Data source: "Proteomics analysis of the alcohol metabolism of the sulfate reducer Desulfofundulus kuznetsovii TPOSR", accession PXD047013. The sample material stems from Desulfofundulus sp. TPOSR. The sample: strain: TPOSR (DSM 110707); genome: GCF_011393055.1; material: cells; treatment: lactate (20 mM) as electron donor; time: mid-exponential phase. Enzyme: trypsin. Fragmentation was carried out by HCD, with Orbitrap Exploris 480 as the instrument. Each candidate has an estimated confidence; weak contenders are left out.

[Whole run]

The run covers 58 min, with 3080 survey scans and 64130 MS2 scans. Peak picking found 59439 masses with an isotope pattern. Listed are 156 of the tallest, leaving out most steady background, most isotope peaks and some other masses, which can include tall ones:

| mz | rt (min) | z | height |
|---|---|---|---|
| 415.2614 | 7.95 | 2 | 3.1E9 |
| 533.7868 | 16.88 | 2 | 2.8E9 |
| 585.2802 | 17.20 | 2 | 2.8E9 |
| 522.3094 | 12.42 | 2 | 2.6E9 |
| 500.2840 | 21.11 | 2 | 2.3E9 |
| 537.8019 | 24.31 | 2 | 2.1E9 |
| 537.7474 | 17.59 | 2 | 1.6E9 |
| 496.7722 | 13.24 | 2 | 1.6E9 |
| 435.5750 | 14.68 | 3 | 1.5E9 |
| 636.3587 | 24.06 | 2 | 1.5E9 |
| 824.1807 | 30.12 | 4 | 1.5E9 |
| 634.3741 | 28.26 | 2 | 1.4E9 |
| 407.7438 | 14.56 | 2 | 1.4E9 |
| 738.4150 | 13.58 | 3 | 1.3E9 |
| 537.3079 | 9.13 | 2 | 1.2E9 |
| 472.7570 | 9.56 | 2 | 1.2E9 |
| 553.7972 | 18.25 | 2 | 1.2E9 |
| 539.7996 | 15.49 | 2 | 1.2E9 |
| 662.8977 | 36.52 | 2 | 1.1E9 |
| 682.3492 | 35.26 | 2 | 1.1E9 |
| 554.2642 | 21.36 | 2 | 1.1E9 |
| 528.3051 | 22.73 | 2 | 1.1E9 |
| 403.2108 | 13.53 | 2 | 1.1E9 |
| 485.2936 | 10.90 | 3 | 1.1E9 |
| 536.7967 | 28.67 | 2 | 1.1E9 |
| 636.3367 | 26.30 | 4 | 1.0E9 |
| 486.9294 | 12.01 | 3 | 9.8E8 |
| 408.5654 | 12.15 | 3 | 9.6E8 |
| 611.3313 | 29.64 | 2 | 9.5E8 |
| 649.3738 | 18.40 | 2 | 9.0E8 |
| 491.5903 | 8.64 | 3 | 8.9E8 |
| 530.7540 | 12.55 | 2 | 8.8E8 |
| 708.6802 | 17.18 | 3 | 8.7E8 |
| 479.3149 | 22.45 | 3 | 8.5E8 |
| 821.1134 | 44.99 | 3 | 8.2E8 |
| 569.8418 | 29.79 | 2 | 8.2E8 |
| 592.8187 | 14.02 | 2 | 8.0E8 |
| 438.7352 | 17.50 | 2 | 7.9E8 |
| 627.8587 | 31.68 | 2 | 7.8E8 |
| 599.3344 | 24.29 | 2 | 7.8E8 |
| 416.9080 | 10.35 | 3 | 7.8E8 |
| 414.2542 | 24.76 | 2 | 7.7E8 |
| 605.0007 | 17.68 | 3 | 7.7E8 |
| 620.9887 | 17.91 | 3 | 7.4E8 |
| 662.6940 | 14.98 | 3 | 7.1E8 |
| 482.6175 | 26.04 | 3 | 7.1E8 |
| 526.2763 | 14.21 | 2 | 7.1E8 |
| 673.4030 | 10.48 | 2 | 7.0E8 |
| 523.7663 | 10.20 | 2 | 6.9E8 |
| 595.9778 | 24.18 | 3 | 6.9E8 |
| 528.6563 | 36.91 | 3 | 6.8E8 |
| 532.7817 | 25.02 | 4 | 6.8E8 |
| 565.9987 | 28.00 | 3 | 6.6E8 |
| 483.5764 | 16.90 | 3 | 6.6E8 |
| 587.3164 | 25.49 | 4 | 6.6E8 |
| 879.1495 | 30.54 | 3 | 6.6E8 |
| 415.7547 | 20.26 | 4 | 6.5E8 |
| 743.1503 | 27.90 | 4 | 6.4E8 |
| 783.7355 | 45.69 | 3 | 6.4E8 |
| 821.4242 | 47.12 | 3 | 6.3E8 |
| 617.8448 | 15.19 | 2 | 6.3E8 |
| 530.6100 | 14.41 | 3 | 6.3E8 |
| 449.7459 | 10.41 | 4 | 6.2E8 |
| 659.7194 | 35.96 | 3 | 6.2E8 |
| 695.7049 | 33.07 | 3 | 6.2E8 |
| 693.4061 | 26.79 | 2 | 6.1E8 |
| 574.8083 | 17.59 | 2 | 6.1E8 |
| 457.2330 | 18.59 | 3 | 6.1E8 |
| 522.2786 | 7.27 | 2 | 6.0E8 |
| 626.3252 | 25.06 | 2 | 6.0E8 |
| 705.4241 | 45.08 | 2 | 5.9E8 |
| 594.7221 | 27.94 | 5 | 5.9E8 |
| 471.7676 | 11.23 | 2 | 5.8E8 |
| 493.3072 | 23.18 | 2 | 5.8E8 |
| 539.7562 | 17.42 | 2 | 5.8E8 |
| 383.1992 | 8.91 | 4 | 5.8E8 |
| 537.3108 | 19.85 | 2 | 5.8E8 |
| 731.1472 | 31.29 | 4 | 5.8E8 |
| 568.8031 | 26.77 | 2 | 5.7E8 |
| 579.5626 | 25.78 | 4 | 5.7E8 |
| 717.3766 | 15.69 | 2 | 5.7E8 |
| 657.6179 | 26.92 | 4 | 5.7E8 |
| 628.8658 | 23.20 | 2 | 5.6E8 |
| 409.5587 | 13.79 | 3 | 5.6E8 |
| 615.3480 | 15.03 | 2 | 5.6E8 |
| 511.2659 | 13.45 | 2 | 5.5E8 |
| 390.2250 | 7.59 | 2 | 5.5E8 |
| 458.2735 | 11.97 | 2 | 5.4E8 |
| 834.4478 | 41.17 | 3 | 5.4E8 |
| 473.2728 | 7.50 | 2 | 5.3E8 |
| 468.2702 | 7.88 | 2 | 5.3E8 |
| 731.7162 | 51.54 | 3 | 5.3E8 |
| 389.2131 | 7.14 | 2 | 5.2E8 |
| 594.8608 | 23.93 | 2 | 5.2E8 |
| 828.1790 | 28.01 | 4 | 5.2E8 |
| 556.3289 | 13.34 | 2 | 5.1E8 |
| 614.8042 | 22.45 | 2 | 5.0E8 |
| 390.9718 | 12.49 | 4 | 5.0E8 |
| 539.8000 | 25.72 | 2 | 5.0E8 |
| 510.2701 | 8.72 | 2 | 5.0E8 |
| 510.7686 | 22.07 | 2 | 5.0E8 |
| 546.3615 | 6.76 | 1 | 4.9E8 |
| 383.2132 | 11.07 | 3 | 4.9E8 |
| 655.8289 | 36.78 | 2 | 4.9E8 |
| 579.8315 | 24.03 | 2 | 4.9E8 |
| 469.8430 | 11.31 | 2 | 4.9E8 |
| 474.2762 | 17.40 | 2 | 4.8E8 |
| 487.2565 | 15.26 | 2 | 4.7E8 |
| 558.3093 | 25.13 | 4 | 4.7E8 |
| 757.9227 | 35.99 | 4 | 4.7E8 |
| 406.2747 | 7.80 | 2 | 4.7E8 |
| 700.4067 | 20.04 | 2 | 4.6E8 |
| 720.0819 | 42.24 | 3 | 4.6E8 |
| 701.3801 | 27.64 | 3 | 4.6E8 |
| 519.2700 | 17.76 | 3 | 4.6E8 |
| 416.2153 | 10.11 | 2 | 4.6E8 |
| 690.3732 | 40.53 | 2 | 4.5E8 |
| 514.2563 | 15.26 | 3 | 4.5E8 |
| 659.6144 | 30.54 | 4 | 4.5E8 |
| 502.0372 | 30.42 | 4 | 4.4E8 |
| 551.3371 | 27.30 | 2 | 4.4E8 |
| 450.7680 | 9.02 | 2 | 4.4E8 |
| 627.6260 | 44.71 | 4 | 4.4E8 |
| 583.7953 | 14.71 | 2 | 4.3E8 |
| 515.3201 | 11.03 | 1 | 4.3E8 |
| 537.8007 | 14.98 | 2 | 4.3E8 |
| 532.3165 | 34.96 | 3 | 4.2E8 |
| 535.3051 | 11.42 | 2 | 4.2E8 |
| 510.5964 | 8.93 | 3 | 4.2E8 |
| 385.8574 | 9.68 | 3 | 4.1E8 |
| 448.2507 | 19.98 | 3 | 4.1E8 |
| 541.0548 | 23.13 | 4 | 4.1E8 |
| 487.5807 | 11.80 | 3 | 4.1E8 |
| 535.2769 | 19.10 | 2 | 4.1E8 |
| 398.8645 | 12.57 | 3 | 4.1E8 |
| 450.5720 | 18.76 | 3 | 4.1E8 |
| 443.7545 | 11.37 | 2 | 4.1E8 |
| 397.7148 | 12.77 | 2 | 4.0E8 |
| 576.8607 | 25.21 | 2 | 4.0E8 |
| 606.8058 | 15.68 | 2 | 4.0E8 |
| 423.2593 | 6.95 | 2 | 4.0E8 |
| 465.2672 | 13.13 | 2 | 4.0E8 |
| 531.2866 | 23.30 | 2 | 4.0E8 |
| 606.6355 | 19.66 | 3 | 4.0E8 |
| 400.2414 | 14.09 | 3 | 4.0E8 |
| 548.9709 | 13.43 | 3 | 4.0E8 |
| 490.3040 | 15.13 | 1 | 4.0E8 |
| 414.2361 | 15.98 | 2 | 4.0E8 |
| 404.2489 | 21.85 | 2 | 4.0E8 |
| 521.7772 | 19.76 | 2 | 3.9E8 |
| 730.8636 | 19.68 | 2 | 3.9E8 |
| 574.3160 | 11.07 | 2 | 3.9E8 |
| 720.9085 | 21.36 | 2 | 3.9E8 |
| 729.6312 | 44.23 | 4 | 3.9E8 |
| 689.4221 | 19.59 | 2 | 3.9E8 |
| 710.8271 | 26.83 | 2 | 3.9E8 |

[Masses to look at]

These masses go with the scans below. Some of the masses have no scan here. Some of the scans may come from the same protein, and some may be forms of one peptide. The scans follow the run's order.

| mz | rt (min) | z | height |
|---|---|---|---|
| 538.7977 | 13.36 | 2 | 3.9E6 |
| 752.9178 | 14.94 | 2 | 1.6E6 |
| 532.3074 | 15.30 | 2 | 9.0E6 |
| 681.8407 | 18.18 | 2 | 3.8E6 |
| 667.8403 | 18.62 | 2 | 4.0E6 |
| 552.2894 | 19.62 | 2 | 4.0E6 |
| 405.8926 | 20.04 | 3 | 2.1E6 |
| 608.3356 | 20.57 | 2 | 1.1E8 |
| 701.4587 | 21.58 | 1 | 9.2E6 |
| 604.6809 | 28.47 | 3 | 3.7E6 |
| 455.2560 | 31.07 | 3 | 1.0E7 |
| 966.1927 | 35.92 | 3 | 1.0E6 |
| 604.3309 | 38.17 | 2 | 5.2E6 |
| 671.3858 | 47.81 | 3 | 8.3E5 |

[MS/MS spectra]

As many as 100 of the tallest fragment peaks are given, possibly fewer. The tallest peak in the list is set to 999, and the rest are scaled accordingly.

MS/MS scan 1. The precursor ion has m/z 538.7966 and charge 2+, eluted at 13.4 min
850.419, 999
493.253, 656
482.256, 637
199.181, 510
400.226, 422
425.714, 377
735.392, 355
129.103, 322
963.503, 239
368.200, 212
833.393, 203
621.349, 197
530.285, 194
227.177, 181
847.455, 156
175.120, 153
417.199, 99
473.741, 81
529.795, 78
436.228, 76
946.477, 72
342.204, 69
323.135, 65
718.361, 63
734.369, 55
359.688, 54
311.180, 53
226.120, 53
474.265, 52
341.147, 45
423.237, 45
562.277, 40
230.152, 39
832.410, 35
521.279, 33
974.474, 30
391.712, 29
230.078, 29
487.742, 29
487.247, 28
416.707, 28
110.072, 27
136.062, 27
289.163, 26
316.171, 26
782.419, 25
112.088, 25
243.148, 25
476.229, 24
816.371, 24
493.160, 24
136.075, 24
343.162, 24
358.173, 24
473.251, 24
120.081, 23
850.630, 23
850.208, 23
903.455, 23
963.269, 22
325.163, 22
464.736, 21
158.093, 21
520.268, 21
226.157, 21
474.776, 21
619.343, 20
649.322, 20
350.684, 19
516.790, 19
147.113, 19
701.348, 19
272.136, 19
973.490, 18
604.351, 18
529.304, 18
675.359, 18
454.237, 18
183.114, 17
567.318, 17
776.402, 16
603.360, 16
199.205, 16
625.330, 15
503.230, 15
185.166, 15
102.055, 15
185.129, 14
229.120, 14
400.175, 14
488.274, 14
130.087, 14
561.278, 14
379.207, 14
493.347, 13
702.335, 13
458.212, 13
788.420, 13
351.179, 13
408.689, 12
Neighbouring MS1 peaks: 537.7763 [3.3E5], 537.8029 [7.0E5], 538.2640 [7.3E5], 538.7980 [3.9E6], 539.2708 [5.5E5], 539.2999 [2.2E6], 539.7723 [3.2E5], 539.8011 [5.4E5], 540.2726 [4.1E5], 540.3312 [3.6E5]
Match: ILDNKGFNR (high, 99%)
Protein: 4Fe-4S ferredoxin-type domain-containing protein (GFC01_00375, A0A6N7IMA7, Desulfofundulus thermobenzoicus)
Fragment matches: 112.088 (immonium R-NH3) | 120.081 (immonium F) | 158.093 (y1-NH3) | 175.120 (y1) | 199.181 (a2) | 227.177 (b2) | 229.120 (LD internal) | 230.078 (DN internal) | 243.148 (NK internal) | 272.136 (y2-NH3) | 289.163 (y2) | 311.180 (y5^2) | 342.204 (b3) | 343.162 (LDN internal) | 358.173 (DNK internal) | 359.688 (y6-NH3^2) | 368.200 (y6^2) | 416.707 (y7-H2O^2) | 417.199 (y7-NH3^2) | 425.714 (y7^2) | 436.228 (y3) | 473.251 (y8-H2O^2) | 473.741 (y8-NH3^2) | 476.229 (y4-NH3) | 482.256 (y8^2) | 493.253 (y4) | 529.795 (prec-H2O^2) | 530.285 (prec-NH3^2) | 567.318 (b5-NH3) | 621.349 (y5) | 718.361 (y6-NH3) | 735.392 (y6) | 832.410 (y7-H2O) | 833.393 (y7-NH3) | 850.419 (y7) | 946.477 (y8-NH3) | 963.503 (y8)

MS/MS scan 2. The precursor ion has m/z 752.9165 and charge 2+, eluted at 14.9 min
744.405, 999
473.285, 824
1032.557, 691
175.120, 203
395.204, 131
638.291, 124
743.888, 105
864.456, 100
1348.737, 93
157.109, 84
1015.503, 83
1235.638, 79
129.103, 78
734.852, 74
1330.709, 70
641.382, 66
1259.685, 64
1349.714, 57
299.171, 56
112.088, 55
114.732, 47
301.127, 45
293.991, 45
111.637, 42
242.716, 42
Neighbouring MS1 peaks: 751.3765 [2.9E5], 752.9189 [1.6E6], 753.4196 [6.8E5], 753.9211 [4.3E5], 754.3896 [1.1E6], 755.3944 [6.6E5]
Match: RIKNEYLDVQAR (high, 99%)
Protein: Flagellar hook-associated protein 1 (flgK, A0A1M6K404, Desulfofundulus thermosubterraneus)
Fragment matches: 112.088 (immonium R-NH3) | 157.109 (y1-H2O) | 175.120 (y1) | 299.171 (VQA internal) | 473.285 (y4) | 641.382 (b5) | 744.405 (prec-NH3^2) | 864.456 (y7) | 1015.503 (b8-NH3) | 1032.557 (b8) | 1235.638 (y10) | 1259.685 (b10) | 1330.709 (b11) | 1348.737 (y11)

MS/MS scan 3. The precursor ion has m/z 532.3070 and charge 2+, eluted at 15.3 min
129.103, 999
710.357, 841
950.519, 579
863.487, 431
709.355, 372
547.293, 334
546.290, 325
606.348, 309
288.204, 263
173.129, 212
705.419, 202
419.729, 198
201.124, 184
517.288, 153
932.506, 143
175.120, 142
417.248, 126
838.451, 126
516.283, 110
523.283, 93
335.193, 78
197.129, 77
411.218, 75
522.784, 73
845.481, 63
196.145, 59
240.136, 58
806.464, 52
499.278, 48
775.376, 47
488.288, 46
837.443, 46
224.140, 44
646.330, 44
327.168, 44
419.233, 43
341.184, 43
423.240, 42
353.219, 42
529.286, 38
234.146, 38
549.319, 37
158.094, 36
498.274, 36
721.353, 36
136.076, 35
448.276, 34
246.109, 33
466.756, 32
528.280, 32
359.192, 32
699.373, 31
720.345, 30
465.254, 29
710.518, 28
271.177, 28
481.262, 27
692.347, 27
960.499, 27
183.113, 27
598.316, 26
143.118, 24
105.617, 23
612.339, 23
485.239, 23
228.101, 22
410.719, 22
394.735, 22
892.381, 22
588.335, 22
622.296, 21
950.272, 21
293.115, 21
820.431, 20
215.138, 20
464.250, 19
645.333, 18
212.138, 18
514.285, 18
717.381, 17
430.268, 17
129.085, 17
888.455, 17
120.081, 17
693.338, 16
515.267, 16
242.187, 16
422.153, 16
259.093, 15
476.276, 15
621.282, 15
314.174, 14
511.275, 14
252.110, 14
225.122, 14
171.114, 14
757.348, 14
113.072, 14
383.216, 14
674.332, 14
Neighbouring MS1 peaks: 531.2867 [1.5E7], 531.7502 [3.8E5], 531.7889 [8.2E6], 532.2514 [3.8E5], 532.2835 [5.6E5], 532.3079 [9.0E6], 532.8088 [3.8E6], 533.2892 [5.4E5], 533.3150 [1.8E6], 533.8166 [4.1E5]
Match: ISGTVGTLTSK (high, 99%)
Protein: S-layer homology domain-containing protein (SAMN02745219_01513, A0A1M6FQG8, Desulfofundulus thermosubterraneus)
Fragment matches: 129.103 (y1-H2O) | 173.129 (a2) | 183.113 (b2-H2O) | 201.124 (b2) | 228.101 (SGT-H2O internal) | 234.146 (y2) | 240.136 (b3-H2O) | 246.109 (SGT internal) | 335.193 (y3) | 341.184 (b4-H2O) | 359.192 (b4) | 394.735 (y8-H2O^2) | 423.240 (y9-H2O^2) | 430.268 (y4-H2O) | 448.276 (y4) | 466.756 (y10-H2O^2) | 588.335 (y6-H2O) | 598.316 (b7-H2O) | 606.348 (y6) | 705.419 (y7) | 806.464 (y8) | 845.481 (y9-H2O) | 863.487 (y9) | 932.506 (y10-H2O) | 950.519 (y10)

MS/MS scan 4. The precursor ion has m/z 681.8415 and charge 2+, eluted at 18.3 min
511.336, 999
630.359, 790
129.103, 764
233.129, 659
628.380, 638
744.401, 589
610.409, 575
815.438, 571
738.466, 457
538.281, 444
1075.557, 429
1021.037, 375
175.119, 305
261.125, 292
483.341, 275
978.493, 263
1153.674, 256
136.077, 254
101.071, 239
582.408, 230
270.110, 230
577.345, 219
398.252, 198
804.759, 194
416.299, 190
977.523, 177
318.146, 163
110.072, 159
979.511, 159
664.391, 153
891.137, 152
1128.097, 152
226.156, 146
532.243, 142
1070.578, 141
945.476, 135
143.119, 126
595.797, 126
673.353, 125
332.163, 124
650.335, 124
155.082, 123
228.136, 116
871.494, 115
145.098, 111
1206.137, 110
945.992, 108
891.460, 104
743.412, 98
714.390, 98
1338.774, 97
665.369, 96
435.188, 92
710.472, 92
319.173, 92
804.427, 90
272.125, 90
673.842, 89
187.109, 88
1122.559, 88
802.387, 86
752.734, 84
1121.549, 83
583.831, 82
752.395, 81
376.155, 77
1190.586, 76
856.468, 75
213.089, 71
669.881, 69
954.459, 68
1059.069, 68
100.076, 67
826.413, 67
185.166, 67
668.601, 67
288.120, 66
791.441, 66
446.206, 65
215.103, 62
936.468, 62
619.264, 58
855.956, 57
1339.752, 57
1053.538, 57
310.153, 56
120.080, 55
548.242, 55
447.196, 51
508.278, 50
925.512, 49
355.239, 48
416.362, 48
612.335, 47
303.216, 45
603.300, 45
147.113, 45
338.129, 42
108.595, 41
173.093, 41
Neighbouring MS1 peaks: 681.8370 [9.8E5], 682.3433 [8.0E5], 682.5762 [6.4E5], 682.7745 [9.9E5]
Match: ATDPYANPTLGSR (high, 99%)
Protein: Flagellar hook-associated protein 1 (flgK, A0A1M6K404, Desulfofundulus thermosubterraneus)
Fragment matches: 136.077 (immonium Y) | 145.098 (a2) | 155.082 (b2-H2O) | 173.093 (b2) | 175.119 (y1) | 270.110 (b3-H2O) | 288.120 (b3) | 319.173 (y3) | 332.163 (PYA internal) | 446.206 (PYAN internal) | 538.281 (y10^2) | 548.242 (b5) | 595.797 (y11^2) | 630.359 (y6) | 744.401 (y7) | 815.438 (y8) | 978.493 (y9) | 1075.557 (y10) | 1190.586 (y11)

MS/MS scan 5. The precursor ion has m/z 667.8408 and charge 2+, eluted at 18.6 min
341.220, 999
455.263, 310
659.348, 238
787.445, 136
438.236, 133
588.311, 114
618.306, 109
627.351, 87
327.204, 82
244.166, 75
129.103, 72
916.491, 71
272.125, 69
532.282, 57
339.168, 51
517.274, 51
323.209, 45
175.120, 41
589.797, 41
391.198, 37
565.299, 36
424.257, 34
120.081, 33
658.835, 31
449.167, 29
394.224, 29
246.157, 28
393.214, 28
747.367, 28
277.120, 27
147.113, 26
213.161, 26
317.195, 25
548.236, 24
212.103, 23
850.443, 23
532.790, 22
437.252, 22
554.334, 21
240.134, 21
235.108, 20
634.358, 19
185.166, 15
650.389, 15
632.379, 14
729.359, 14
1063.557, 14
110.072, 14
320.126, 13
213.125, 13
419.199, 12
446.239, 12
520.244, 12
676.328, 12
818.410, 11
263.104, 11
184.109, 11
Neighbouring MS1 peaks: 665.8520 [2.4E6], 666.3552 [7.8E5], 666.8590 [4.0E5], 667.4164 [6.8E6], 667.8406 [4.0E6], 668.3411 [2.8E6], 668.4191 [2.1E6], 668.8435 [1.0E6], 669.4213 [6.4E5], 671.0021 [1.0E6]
Match: VGDFEKAAAEAAR (high, 99%)
Protein: S-layer homology domain-containing protein (SAMN02745219_01513, A0A1M6FQG8, Desulfofundulus thermosubterraneus)
Fragment matches: 120.081 (immonium F) | 129.103 (a2) | 175.120 (y1) | 246.157 (y2) | 272.125 (b3) | 317.195 (y3) | 320.126 (GDF internal) | 391.198 (a4) | 394.224 (y8^2) | 419.199 (b4) | 446.239 (y4) | 449.167 (GDFE internal) | 517.274 (y5) | 520.244 (a5) | 532.282 (y10^2) | 548.236 (b5) | 588.311 (y6) | 589.797 (y11^2) | 618.306 (y12^2) | 658.835 (prec-H2O^2) | 659.348 (y7) | 676.328 (b6) | 729.359 (b7-H2O) | 747.367 (b7) | 787.445 (y8) | 818.410 (b8) | 916.491 (y9) | 1063.557 (y10)

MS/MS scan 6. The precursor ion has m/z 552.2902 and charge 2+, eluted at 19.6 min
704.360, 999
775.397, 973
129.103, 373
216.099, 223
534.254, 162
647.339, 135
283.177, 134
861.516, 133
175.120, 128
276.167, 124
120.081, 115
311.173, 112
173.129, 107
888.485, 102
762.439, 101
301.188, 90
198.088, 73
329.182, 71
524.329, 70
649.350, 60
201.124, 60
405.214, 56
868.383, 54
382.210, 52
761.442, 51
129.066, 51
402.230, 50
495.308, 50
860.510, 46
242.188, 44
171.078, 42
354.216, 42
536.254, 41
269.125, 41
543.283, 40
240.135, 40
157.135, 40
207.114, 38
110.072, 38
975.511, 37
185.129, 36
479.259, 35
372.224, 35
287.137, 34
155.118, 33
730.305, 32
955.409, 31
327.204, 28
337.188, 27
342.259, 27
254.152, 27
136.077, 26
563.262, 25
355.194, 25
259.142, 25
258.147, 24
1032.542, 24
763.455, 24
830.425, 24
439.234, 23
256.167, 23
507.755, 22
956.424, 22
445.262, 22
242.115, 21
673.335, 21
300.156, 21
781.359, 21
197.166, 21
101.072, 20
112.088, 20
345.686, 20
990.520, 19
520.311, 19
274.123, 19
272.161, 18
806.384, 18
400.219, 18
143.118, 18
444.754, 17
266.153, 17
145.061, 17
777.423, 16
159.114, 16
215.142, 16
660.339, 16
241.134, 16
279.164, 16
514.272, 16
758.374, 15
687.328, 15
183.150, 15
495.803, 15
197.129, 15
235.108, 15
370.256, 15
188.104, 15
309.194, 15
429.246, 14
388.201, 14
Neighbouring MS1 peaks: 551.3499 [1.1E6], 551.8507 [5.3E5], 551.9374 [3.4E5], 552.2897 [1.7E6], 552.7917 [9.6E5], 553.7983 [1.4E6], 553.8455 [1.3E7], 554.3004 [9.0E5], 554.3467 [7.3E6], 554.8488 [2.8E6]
Match: AGSLAGLEETR (high, 99%)
Protein: Flagellar hook-associated protein 1 (flgK, A0A1M6K404, Desulfofundulus thermosubterraneus)
Fragment matches: 101.072 (a2) | 112.088 (immonium R-NH3) | 129.066 (b2) | 145.061 (GS internal) | 157.135 (LA-CO internal) | 173.129 (SL-CO internal) | 175.120 (y1) | 185.129 (LA internal) | 188.104 (a3) | 198.088 (b3-H2O) | 201.124 (SL internal) | 216.099 (b3) | 240.135 (GSL-H2O internal) | 254.152 (SLA-H2O internal) | 258.147 (GSL internal) | 259.142 (y2-NH3) | 272.161 (SLA internal) | 276.167 (y2) | 300.156 (GLE internal) | 301.188 (a4) | 311.173 (b4-H2O) | 329.182 (b4) | 372.224 (a5) | 382.210 (b5-H2O) | 388.201 (y7^2) | 400.219 (b5) | 405.214 (y3) | 439.234 (b6-H2O) | 479.259 (y9-H2O^2) | 534.254 (y4) | 543.283 (prec-H2O^2) | 647.339 (y5) | 687.328 (y6-NH3) | 704.360 (y6) | 758.374 (y7-NH3) | 775.397 (y7) | 888.485 (y8) | 975.511 (y9) | 1032.542 (y10)

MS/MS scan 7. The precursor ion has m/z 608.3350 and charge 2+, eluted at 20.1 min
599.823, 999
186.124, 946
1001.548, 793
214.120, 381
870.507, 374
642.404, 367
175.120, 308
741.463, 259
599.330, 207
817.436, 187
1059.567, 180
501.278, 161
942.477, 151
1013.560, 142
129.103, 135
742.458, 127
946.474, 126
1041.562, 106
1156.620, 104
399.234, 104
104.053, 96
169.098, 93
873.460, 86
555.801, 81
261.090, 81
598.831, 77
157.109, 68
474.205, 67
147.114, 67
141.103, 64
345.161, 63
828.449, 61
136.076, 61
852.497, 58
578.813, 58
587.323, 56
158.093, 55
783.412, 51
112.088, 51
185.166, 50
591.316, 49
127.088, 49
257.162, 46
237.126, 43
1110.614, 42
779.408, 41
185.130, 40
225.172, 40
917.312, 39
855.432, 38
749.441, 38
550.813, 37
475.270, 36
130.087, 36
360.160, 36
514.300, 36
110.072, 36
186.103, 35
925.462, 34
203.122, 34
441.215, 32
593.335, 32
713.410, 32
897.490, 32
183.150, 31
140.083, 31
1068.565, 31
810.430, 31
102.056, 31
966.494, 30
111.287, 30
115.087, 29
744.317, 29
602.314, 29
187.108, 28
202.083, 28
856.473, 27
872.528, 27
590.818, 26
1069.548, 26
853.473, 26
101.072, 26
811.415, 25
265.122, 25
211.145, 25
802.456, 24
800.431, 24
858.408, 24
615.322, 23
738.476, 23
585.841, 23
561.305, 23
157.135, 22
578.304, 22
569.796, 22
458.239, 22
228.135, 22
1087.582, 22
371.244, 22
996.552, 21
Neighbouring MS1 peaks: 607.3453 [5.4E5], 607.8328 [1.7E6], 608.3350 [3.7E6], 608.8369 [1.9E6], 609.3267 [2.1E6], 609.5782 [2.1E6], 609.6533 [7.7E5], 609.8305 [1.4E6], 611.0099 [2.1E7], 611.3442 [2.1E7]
Match: RLEGWVSNVR (high, 98%)
Protein: S-layer homology domain-containing protein (SAMN02745219_01513, A0A1M6FQG8, Desulfofundulus thermosubterraneus)
Fragment matches: 102.056 (immonium E) | 112.088 (immonium R-NH3) | 157.109 (y1-H2O) | 158.093 (y1-NH3) | 175.120 (y1) | 257.162 (y2-NH3) | 371.244 (a3) | 399.234 (b3) | 458.239 (y4-NH3) | 475.270 (y4) | 599.330 (prec-H2O^2) | 599.823 (prec-NH3^2) | 810.430 (b7-H2O) | 811.415 (b7-NH3) | 817.436 (y7) | 828.449 (b7) | 925.462 (b8-NH3) | 942.477 (b8) | 946.474 (y8) | 1013.560 (a9) | 1041.562 (b9) | 1059.567 (y9)
Further peaks fit a co-eluting peptide: NVMEVPRLEK/2 at m/z 607.83, with 147.114 (y1) | 214.120 (b2) | 345.161 (b3) | 474.205 (b4) | 741.463 (y6) | 870.507 (y7) | 1001.548 (y8)

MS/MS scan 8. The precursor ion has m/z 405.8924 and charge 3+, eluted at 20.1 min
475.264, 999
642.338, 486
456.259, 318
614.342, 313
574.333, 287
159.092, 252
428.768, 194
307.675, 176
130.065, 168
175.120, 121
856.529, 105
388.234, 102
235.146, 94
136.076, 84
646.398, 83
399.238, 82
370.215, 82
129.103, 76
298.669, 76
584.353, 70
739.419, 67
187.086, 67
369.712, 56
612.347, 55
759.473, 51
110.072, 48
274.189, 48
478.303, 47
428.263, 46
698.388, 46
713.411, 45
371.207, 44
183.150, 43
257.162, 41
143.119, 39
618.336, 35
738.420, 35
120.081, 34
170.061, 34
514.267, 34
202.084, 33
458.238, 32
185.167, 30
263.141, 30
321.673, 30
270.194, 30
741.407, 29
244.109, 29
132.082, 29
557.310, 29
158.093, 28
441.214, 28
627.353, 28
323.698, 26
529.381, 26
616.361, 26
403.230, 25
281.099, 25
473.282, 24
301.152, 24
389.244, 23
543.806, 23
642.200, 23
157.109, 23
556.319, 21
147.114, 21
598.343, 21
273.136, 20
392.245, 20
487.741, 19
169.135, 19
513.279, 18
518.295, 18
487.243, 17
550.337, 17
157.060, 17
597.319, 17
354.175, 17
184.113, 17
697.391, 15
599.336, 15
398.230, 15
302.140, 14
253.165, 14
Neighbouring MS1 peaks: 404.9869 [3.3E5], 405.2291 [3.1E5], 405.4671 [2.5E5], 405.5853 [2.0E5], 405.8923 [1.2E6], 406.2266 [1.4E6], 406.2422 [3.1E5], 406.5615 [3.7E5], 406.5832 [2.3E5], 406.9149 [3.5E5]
Same neutral mass as scan 7, in a different charge state and at about the same time. Recurring here: that scan's b3, y1 and y4.
Match: RLEGWVSNVR (high, 99%)
Protein: S-layer homology domain-containing protein (SAMN02745219_01513, A0A1M6FQG8, Desulfofundulus thermosubterraneus)
Fragment matches: 157.109 (y1-H2O) | 158.093 (y1-NH3) | 159.092 (immonium W) | 175.120 (y1) | 202.084 (SN internal) | 244.109 (GW internal) | 253.165 (b2-NH3) | 257.162 (y2-NH3) | 270.194 (b2) | 274.189 (y2) | 301.152 (VSN internal) | 321.673 (b5^2) | 371.207 (b6^2) | 388.234 (y3) | 399.238 (b3) | 428.263 (a4) | 456.259 (b4) | 458.238 (y4-NH3) | 475.264 (y4) | 556.319 (y5-H2O) | 557.310 (y5-NH3) | 574.333 (y5) | 614.342 (a5) | 642.338 (b5) | 713.411 (a6) | 741.407 (b6)

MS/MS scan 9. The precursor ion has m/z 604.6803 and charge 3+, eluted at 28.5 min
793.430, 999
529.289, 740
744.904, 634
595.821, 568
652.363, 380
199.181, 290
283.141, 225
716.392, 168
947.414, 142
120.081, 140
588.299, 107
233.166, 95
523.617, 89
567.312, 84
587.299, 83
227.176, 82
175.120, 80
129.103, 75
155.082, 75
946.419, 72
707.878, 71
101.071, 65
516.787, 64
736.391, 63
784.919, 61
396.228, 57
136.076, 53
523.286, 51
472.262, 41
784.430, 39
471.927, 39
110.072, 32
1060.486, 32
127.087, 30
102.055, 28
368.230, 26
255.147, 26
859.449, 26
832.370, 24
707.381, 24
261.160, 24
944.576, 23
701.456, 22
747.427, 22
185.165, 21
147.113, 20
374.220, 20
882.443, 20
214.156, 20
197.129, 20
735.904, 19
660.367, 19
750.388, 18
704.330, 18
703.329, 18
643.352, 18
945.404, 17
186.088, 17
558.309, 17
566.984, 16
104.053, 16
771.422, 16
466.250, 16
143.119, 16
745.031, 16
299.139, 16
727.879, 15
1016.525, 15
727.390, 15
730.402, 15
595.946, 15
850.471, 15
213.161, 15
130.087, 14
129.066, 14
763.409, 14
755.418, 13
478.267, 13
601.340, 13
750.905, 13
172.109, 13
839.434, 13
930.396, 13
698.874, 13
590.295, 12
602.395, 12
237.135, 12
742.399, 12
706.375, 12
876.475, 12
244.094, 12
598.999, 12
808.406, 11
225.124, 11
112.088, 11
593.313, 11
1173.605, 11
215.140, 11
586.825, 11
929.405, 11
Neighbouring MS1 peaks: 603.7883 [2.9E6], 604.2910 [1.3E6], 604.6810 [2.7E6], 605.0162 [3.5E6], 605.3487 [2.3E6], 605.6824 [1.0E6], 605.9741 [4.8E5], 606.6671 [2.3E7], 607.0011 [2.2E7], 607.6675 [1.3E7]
Match: LLPGQLGTGVEATMIRR (high, 99%)
Protein: Flagellar hook-associated protein 1 (flgK, A0A1M6K404, Desulfofundulus thermosubterraneus)
Fragment matches: 101.071 (immonium Q) | 102.055 (immonium E) | 104.053 (immonium M) | 112.088 (immonium R-NH3) | 127.087 (PG-CO internal) | 155.082 (PG internal) | 175.120 (y1) | 186.088 (GQ internal) | 199.181 (a2) | 227.176 (b2) | 283.141 (PGQ internal) | 374.220 (y6^2) | 396.228 (LPGQ internal) | 516.787 (y9^2) | 529.289 (y15^3) | 566.984 (y16^3) | 567.312 (y10^2) | 595.821 (y11^2) | 598.999 (prec-NH3^3) | 643.352 (y12-H2O^2) | 652.363 (y12^2) | 707.381 (y13-H2O^2) | 707.878 (y13-NH3^2) | 716.392 (y13^2) | 730.402 (y6-NH3) | 735.904 (y14-H2O^2) | 736.391 (y14-NH3^2) | 744.904 (y14^2) | 747.427 (y6) | 784.430 (y15-H2O^2) | 784.919 (y15-NH3^2) | 793.430 (y15^2) | 859.449 (y7-NH3) | 876.475 (y7) | 1173.605 (y11-NH3)

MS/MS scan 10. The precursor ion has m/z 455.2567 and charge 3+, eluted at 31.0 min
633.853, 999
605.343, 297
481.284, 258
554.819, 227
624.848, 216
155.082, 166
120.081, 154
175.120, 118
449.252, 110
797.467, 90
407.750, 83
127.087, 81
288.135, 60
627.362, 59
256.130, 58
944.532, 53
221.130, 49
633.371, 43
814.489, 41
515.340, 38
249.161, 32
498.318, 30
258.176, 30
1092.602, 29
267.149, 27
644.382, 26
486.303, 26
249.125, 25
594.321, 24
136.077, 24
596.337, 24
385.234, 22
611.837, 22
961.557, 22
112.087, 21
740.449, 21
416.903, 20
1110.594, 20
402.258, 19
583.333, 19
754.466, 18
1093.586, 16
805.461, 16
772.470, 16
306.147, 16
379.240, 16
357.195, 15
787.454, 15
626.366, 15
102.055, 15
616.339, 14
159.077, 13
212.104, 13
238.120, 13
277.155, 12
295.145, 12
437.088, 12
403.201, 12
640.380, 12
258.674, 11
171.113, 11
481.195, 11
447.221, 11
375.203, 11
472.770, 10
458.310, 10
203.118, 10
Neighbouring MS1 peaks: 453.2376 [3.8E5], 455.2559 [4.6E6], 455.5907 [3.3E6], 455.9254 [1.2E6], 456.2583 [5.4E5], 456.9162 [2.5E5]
Match: PGTFFGLEIARR (high, 99%)
Protein: Flagellar hook-associated protein 1 (flgK, A0A1M6K404, Desulfofundulus thermosubterraneus)
Fragment matches: 102.055 (immonium E) | 112.087 (immonium R-NH3) | 120.081 (immonium F) | 127.087 (a2) | 155.082 (b2) | 159.077 (GT internal) | 171.113 (GL internal) | 175.120 (y1) | 221.130 (TF-CO internal) | 238.120 (b3-H2O) | 249.125 (TF internal) | 256.130 (b3) | 258.176 (y4^2) | 267.149 (FF-CO internal) | 288.135 (GTF-H2O internal) | 295.145 (FF internal) | 306.147 (GTF internal) | 375.203 (a4) | 379.240 (y6^2) | 385.234 (y3-NH3) | 402.258 (y3) | 403.201 (b4) | 407.750 (y7^2) | 449.252 (prec-H2O^3) | 472.770 (y8-NH3^2) | 481.284 (y8^2) | 498.318 (y4-NH3) | 515.340 (y4) | 554.819 (y9^2) | 596.337 (y10-H2O^2) | 605.343 (y10^2) | 624.848 (y11-H2O^2) | 627.362 (y5-NH3) | 633.853 (y11^2) | 644.382 (y5) | 740.449 (y6-NH3) | 797.467 (y7-NH3) | 814.489 (y7) | 944.532 (y8-NH3) | 961.557 (y8)

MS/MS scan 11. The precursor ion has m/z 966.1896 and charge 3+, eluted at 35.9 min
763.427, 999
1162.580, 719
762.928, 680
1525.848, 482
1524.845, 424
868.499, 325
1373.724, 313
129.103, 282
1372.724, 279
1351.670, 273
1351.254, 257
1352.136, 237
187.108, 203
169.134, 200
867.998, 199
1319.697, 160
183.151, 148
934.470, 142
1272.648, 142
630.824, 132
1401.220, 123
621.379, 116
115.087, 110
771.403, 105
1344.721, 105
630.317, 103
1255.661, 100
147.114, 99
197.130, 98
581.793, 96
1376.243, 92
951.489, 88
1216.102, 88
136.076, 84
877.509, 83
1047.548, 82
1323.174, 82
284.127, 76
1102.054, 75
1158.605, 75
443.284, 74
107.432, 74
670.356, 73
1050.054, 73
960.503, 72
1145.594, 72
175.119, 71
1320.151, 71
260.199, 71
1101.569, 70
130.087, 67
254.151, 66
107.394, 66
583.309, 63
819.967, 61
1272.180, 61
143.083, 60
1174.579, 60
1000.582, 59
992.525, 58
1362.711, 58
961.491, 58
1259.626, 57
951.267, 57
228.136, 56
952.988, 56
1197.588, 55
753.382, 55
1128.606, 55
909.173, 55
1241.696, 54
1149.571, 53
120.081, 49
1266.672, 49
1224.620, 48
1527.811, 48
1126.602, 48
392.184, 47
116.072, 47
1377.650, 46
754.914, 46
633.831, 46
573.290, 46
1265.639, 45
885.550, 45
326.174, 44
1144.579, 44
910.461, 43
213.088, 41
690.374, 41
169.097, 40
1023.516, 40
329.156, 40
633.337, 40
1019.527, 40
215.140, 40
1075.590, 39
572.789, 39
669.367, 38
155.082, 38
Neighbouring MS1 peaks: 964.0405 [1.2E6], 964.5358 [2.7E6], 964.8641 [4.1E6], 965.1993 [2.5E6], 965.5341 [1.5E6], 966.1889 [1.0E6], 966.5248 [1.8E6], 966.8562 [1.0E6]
Match: GDRVEITYLDPIPGEIQDERVLQIK (high, 99%)
Protein: S-layer homology domain-containing protein (SAMN02745219_01513, A0A1M6FQG8, Desulfofundulus thermosubterraneus)
Fragment matches: 129.103 (y1-H2O) | 130.087 (y1-NH3) | 136.076 (immonium Y) | 147.114 (y1) | 260.199 (y2) | 284.127 (PGE internal) | 326.174 (LDP internal) | 329.156 (b3) | 392.184 (YLD internal) | 443.284 (y7^2) | 572.789 (b10-H2O^2) | 573.290 (b10-H2O^2+i) | 581.793 (b10^2) | 630.317 (b11^2) | 630.824 (b11^2+i) | 670.356 (b6) | 753.382 (b7-H2O) | 762.928 (y13^2) | 763.427 (y13^2+i) | 771.403 (b7) | 867.998 (y15^2) | 868.499 (y15^2+i) | 885.550 (y7) | 934.470 (b8) | 960.503 (prec-NH3^3) | 1000.582 (y8) | 1047.548 (b9) | 1144.579 (b10-H2O) | 1162.580 (b10) | 1259.626 (b11) | 1344.721 (a12) | 1372.724 (b12) | 1373.724 (b12+i) | 1524.845 (y13) | 1525.848 (y13+i)

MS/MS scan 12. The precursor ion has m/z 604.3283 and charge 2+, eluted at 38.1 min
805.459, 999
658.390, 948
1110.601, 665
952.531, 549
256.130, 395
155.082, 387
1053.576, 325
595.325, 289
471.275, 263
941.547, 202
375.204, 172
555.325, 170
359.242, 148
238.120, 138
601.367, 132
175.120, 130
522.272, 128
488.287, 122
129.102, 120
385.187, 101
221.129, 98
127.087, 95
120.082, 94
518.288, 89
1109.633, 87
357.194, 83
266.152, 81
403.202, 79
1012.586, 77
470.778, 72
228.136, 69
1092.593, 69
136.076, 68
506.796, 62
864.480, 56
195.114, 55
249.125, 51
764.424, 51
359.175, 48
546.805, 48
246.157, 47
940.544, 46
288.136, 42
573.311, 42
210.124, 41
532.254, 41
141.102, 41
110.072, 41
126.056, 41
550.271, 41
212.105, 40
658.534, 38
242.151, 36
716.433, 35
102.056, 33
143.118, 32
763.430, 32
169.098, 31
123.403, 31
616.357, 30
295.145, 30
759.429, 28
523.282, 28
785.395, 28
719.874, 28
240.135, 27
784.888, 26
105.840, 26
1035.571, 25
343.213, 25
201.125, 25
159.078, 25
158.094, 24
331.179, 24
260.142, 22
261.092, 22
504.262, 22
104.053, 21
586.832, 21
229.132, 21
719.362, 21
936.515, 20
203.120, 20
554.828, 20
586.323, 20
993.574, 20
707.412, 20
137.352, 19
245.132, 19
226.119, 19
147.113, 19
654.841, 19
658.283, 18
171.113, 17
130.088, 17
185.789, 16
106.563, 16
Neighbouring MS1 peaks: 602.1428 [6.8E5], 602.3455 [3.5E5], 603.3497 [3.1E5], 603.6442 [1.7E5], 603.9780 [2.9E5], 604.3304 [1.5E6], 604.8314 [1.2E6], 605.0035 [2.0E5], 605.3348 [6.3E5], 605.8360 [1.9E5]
Relative to scan 10, this peptide measures about 156.11 Da lighter. The peaks in common include that scan's b2, b3, b4 and y1. Shifted by that mass: that scan's y3 to 246.157 (y2 here), y4 to 359.242 (y3 here), y5 to 488.287 (y4 here), y7 to 658.390 (y6 here), y8 to 805.459 (y7 here).
Match: PGTFFGLEIAR (high, 99%)
Protein: Flagellar hook-associated protein 1 (flgK, A0A1M6K404, Desulfofundulus thermosubterraneus)
Fragment matches: 102.056 (immonium E) | 120.082 (immonium F) | 127.087 (a2) | 143.118 (GL-CO internal) | 155.082 (b2) | 158.094 (y1-NH3) | 159.078 (GT internal) | 171.113 (GL internal) | 175.120 (y1) | 221.129 (TF-CO internal) | 228.136 (a3) | 229.132 (y2-NH3) | 238.120 (b3-H2O) | 246.157 (y2) | 249.125 (TF internal) | 256.130 (b3) | 295.145 (FF internal) | 359.242 (y3) | 375.204 (a4) | 385.187 (b4-H2O) | 403.202 (b4) | 488.287 (y4) | 518.288 (y9-H2O^2) | 522.272 (a5) | 532.254 (b5-H2O) | 550.271 (b5) | 595.325 (prec-H2O^2) | 601.367 (y5) | 658.390 (y6) | 805.459 (y7) | 952.531 (y8) | 1035.571 (y9-H2O) | 1053.576 (y9) | 1092.593 (y10-H2O) | 1110.601 (y10)

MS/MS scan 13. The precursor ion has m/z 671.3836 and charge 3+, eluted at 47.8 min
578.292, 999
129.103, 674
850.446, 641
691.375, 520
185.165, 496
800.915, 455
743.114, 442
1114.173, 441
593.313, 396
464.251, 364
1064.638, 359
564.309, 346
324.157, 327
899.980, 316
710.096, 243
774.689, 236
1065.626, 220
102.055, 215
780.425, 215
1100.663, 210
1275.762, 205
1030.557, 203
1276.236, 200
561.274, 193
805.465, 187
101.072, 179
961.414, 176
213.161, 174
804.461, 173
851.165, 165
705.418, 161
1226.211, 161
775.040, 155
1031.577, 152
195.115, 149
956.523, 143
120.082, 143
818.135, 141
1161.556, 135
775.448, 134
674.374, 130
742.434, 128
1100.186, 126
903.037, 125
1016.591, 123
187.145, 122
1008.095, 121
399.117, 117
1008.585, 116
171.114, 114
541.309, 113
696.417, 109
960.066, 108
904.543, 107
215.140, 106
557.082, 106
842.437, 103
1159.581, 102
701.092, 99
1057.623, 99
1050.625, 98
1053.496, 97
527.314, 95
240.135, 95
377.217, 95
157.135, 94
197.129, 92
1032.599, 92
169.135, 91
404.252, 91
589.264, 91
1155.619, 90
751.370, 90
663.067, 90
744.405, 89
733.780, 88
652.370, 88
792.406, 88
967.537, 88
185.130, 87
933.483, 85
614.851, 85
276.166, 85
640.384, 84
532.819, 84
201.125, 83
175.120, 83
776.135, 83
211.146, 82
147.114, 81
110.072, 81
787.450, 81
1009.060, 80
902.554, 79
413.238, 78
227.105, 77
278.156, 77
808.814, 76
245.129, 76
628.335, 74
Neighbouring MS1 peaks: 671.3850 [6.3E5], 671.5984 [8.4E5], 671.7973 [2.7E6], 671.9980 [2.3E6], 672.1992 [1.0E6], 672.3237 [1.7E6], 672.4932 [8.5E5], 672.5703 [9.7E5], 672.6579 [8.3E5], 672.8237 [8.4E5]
Match: unassigned
Part of the spectrum fits: VPLDQIREDLIEKVVRPIIPPELLNSTTR/5 at m/z 671.59, with 175.120 (y1) | 197.129 (b2) | 276.166 (y2) | 377.217 (y3) | 578.292 (y5) | 691.375 (y6) | 804.461 (y7) | 1030.557 (y9)

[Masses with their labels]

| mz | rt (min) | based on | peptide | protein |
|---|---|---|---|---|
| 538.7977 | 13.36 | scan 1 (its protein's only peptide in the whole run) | ILDNKGFNR | 4Fe-4S ferredoxin-type domain-containing protein (A0A6N7IMA7) (rests on one peptide) |
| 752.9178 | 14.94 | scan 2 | RIKNEYLDVQAR | flgK |
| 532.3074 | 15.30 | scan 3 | ISGTVGTLTSK | S-layer homology domain-containing protein (A0A1M6FQG8) |
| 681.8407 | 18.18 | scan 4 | ATDPYANPTLGSR | flgK |
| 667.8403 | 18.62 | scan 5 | VGDFEKAAAEAAR | S-layer homology domain-containing protein (A0A1M6FQG8) |
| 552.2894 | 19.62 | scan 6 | AGSLAGLEETR | flgK |
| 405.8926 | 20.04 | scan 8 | RLEGWVSNVR | S-layer homology domain-containing protein (A0A1M6FQG8) |
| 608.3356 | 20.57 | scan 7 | RLEGWVSNVR | S-layer homology domain-containing protein (A0A1M6FQG8) |
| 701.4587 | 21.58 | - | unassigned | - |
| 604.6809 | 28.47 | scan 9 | LLPGQLGTGVEATMIRR | flgK |
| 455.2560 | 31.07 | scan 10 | PGTFFGLEIARR | flgK |
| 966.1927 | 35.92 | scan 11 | GDRVEITYLDPIPGEIQDERVLQIK | S-layer homology domain-containing protein (A0A1M6FQG8) |
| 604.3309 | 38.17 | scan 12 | PGTFFGLEIAR | flgK |
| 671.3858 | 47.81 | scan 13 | unassigned | - |

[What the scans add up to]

- Scans 2, 4, 6, 9, 10 and 12: 6 peptides of Flagellar hook-associated protein 1 (flgK, A0A1M6K404, Desulfofundulus thermosubterraneus). These scans cover residues 2-13, 46-86 and 301-311 of its 513 residues.
- Scans 3, 5, 7, 8 and 11: 4 peptides of S-layer homology domain-containing protein (SAMN02745219_01513, A0A1M6FQG8, Desulfofundulus thermosubterraneus). These scans cover residues 85-97, 246-255, 400-410 and 449-473 of its 554 residues.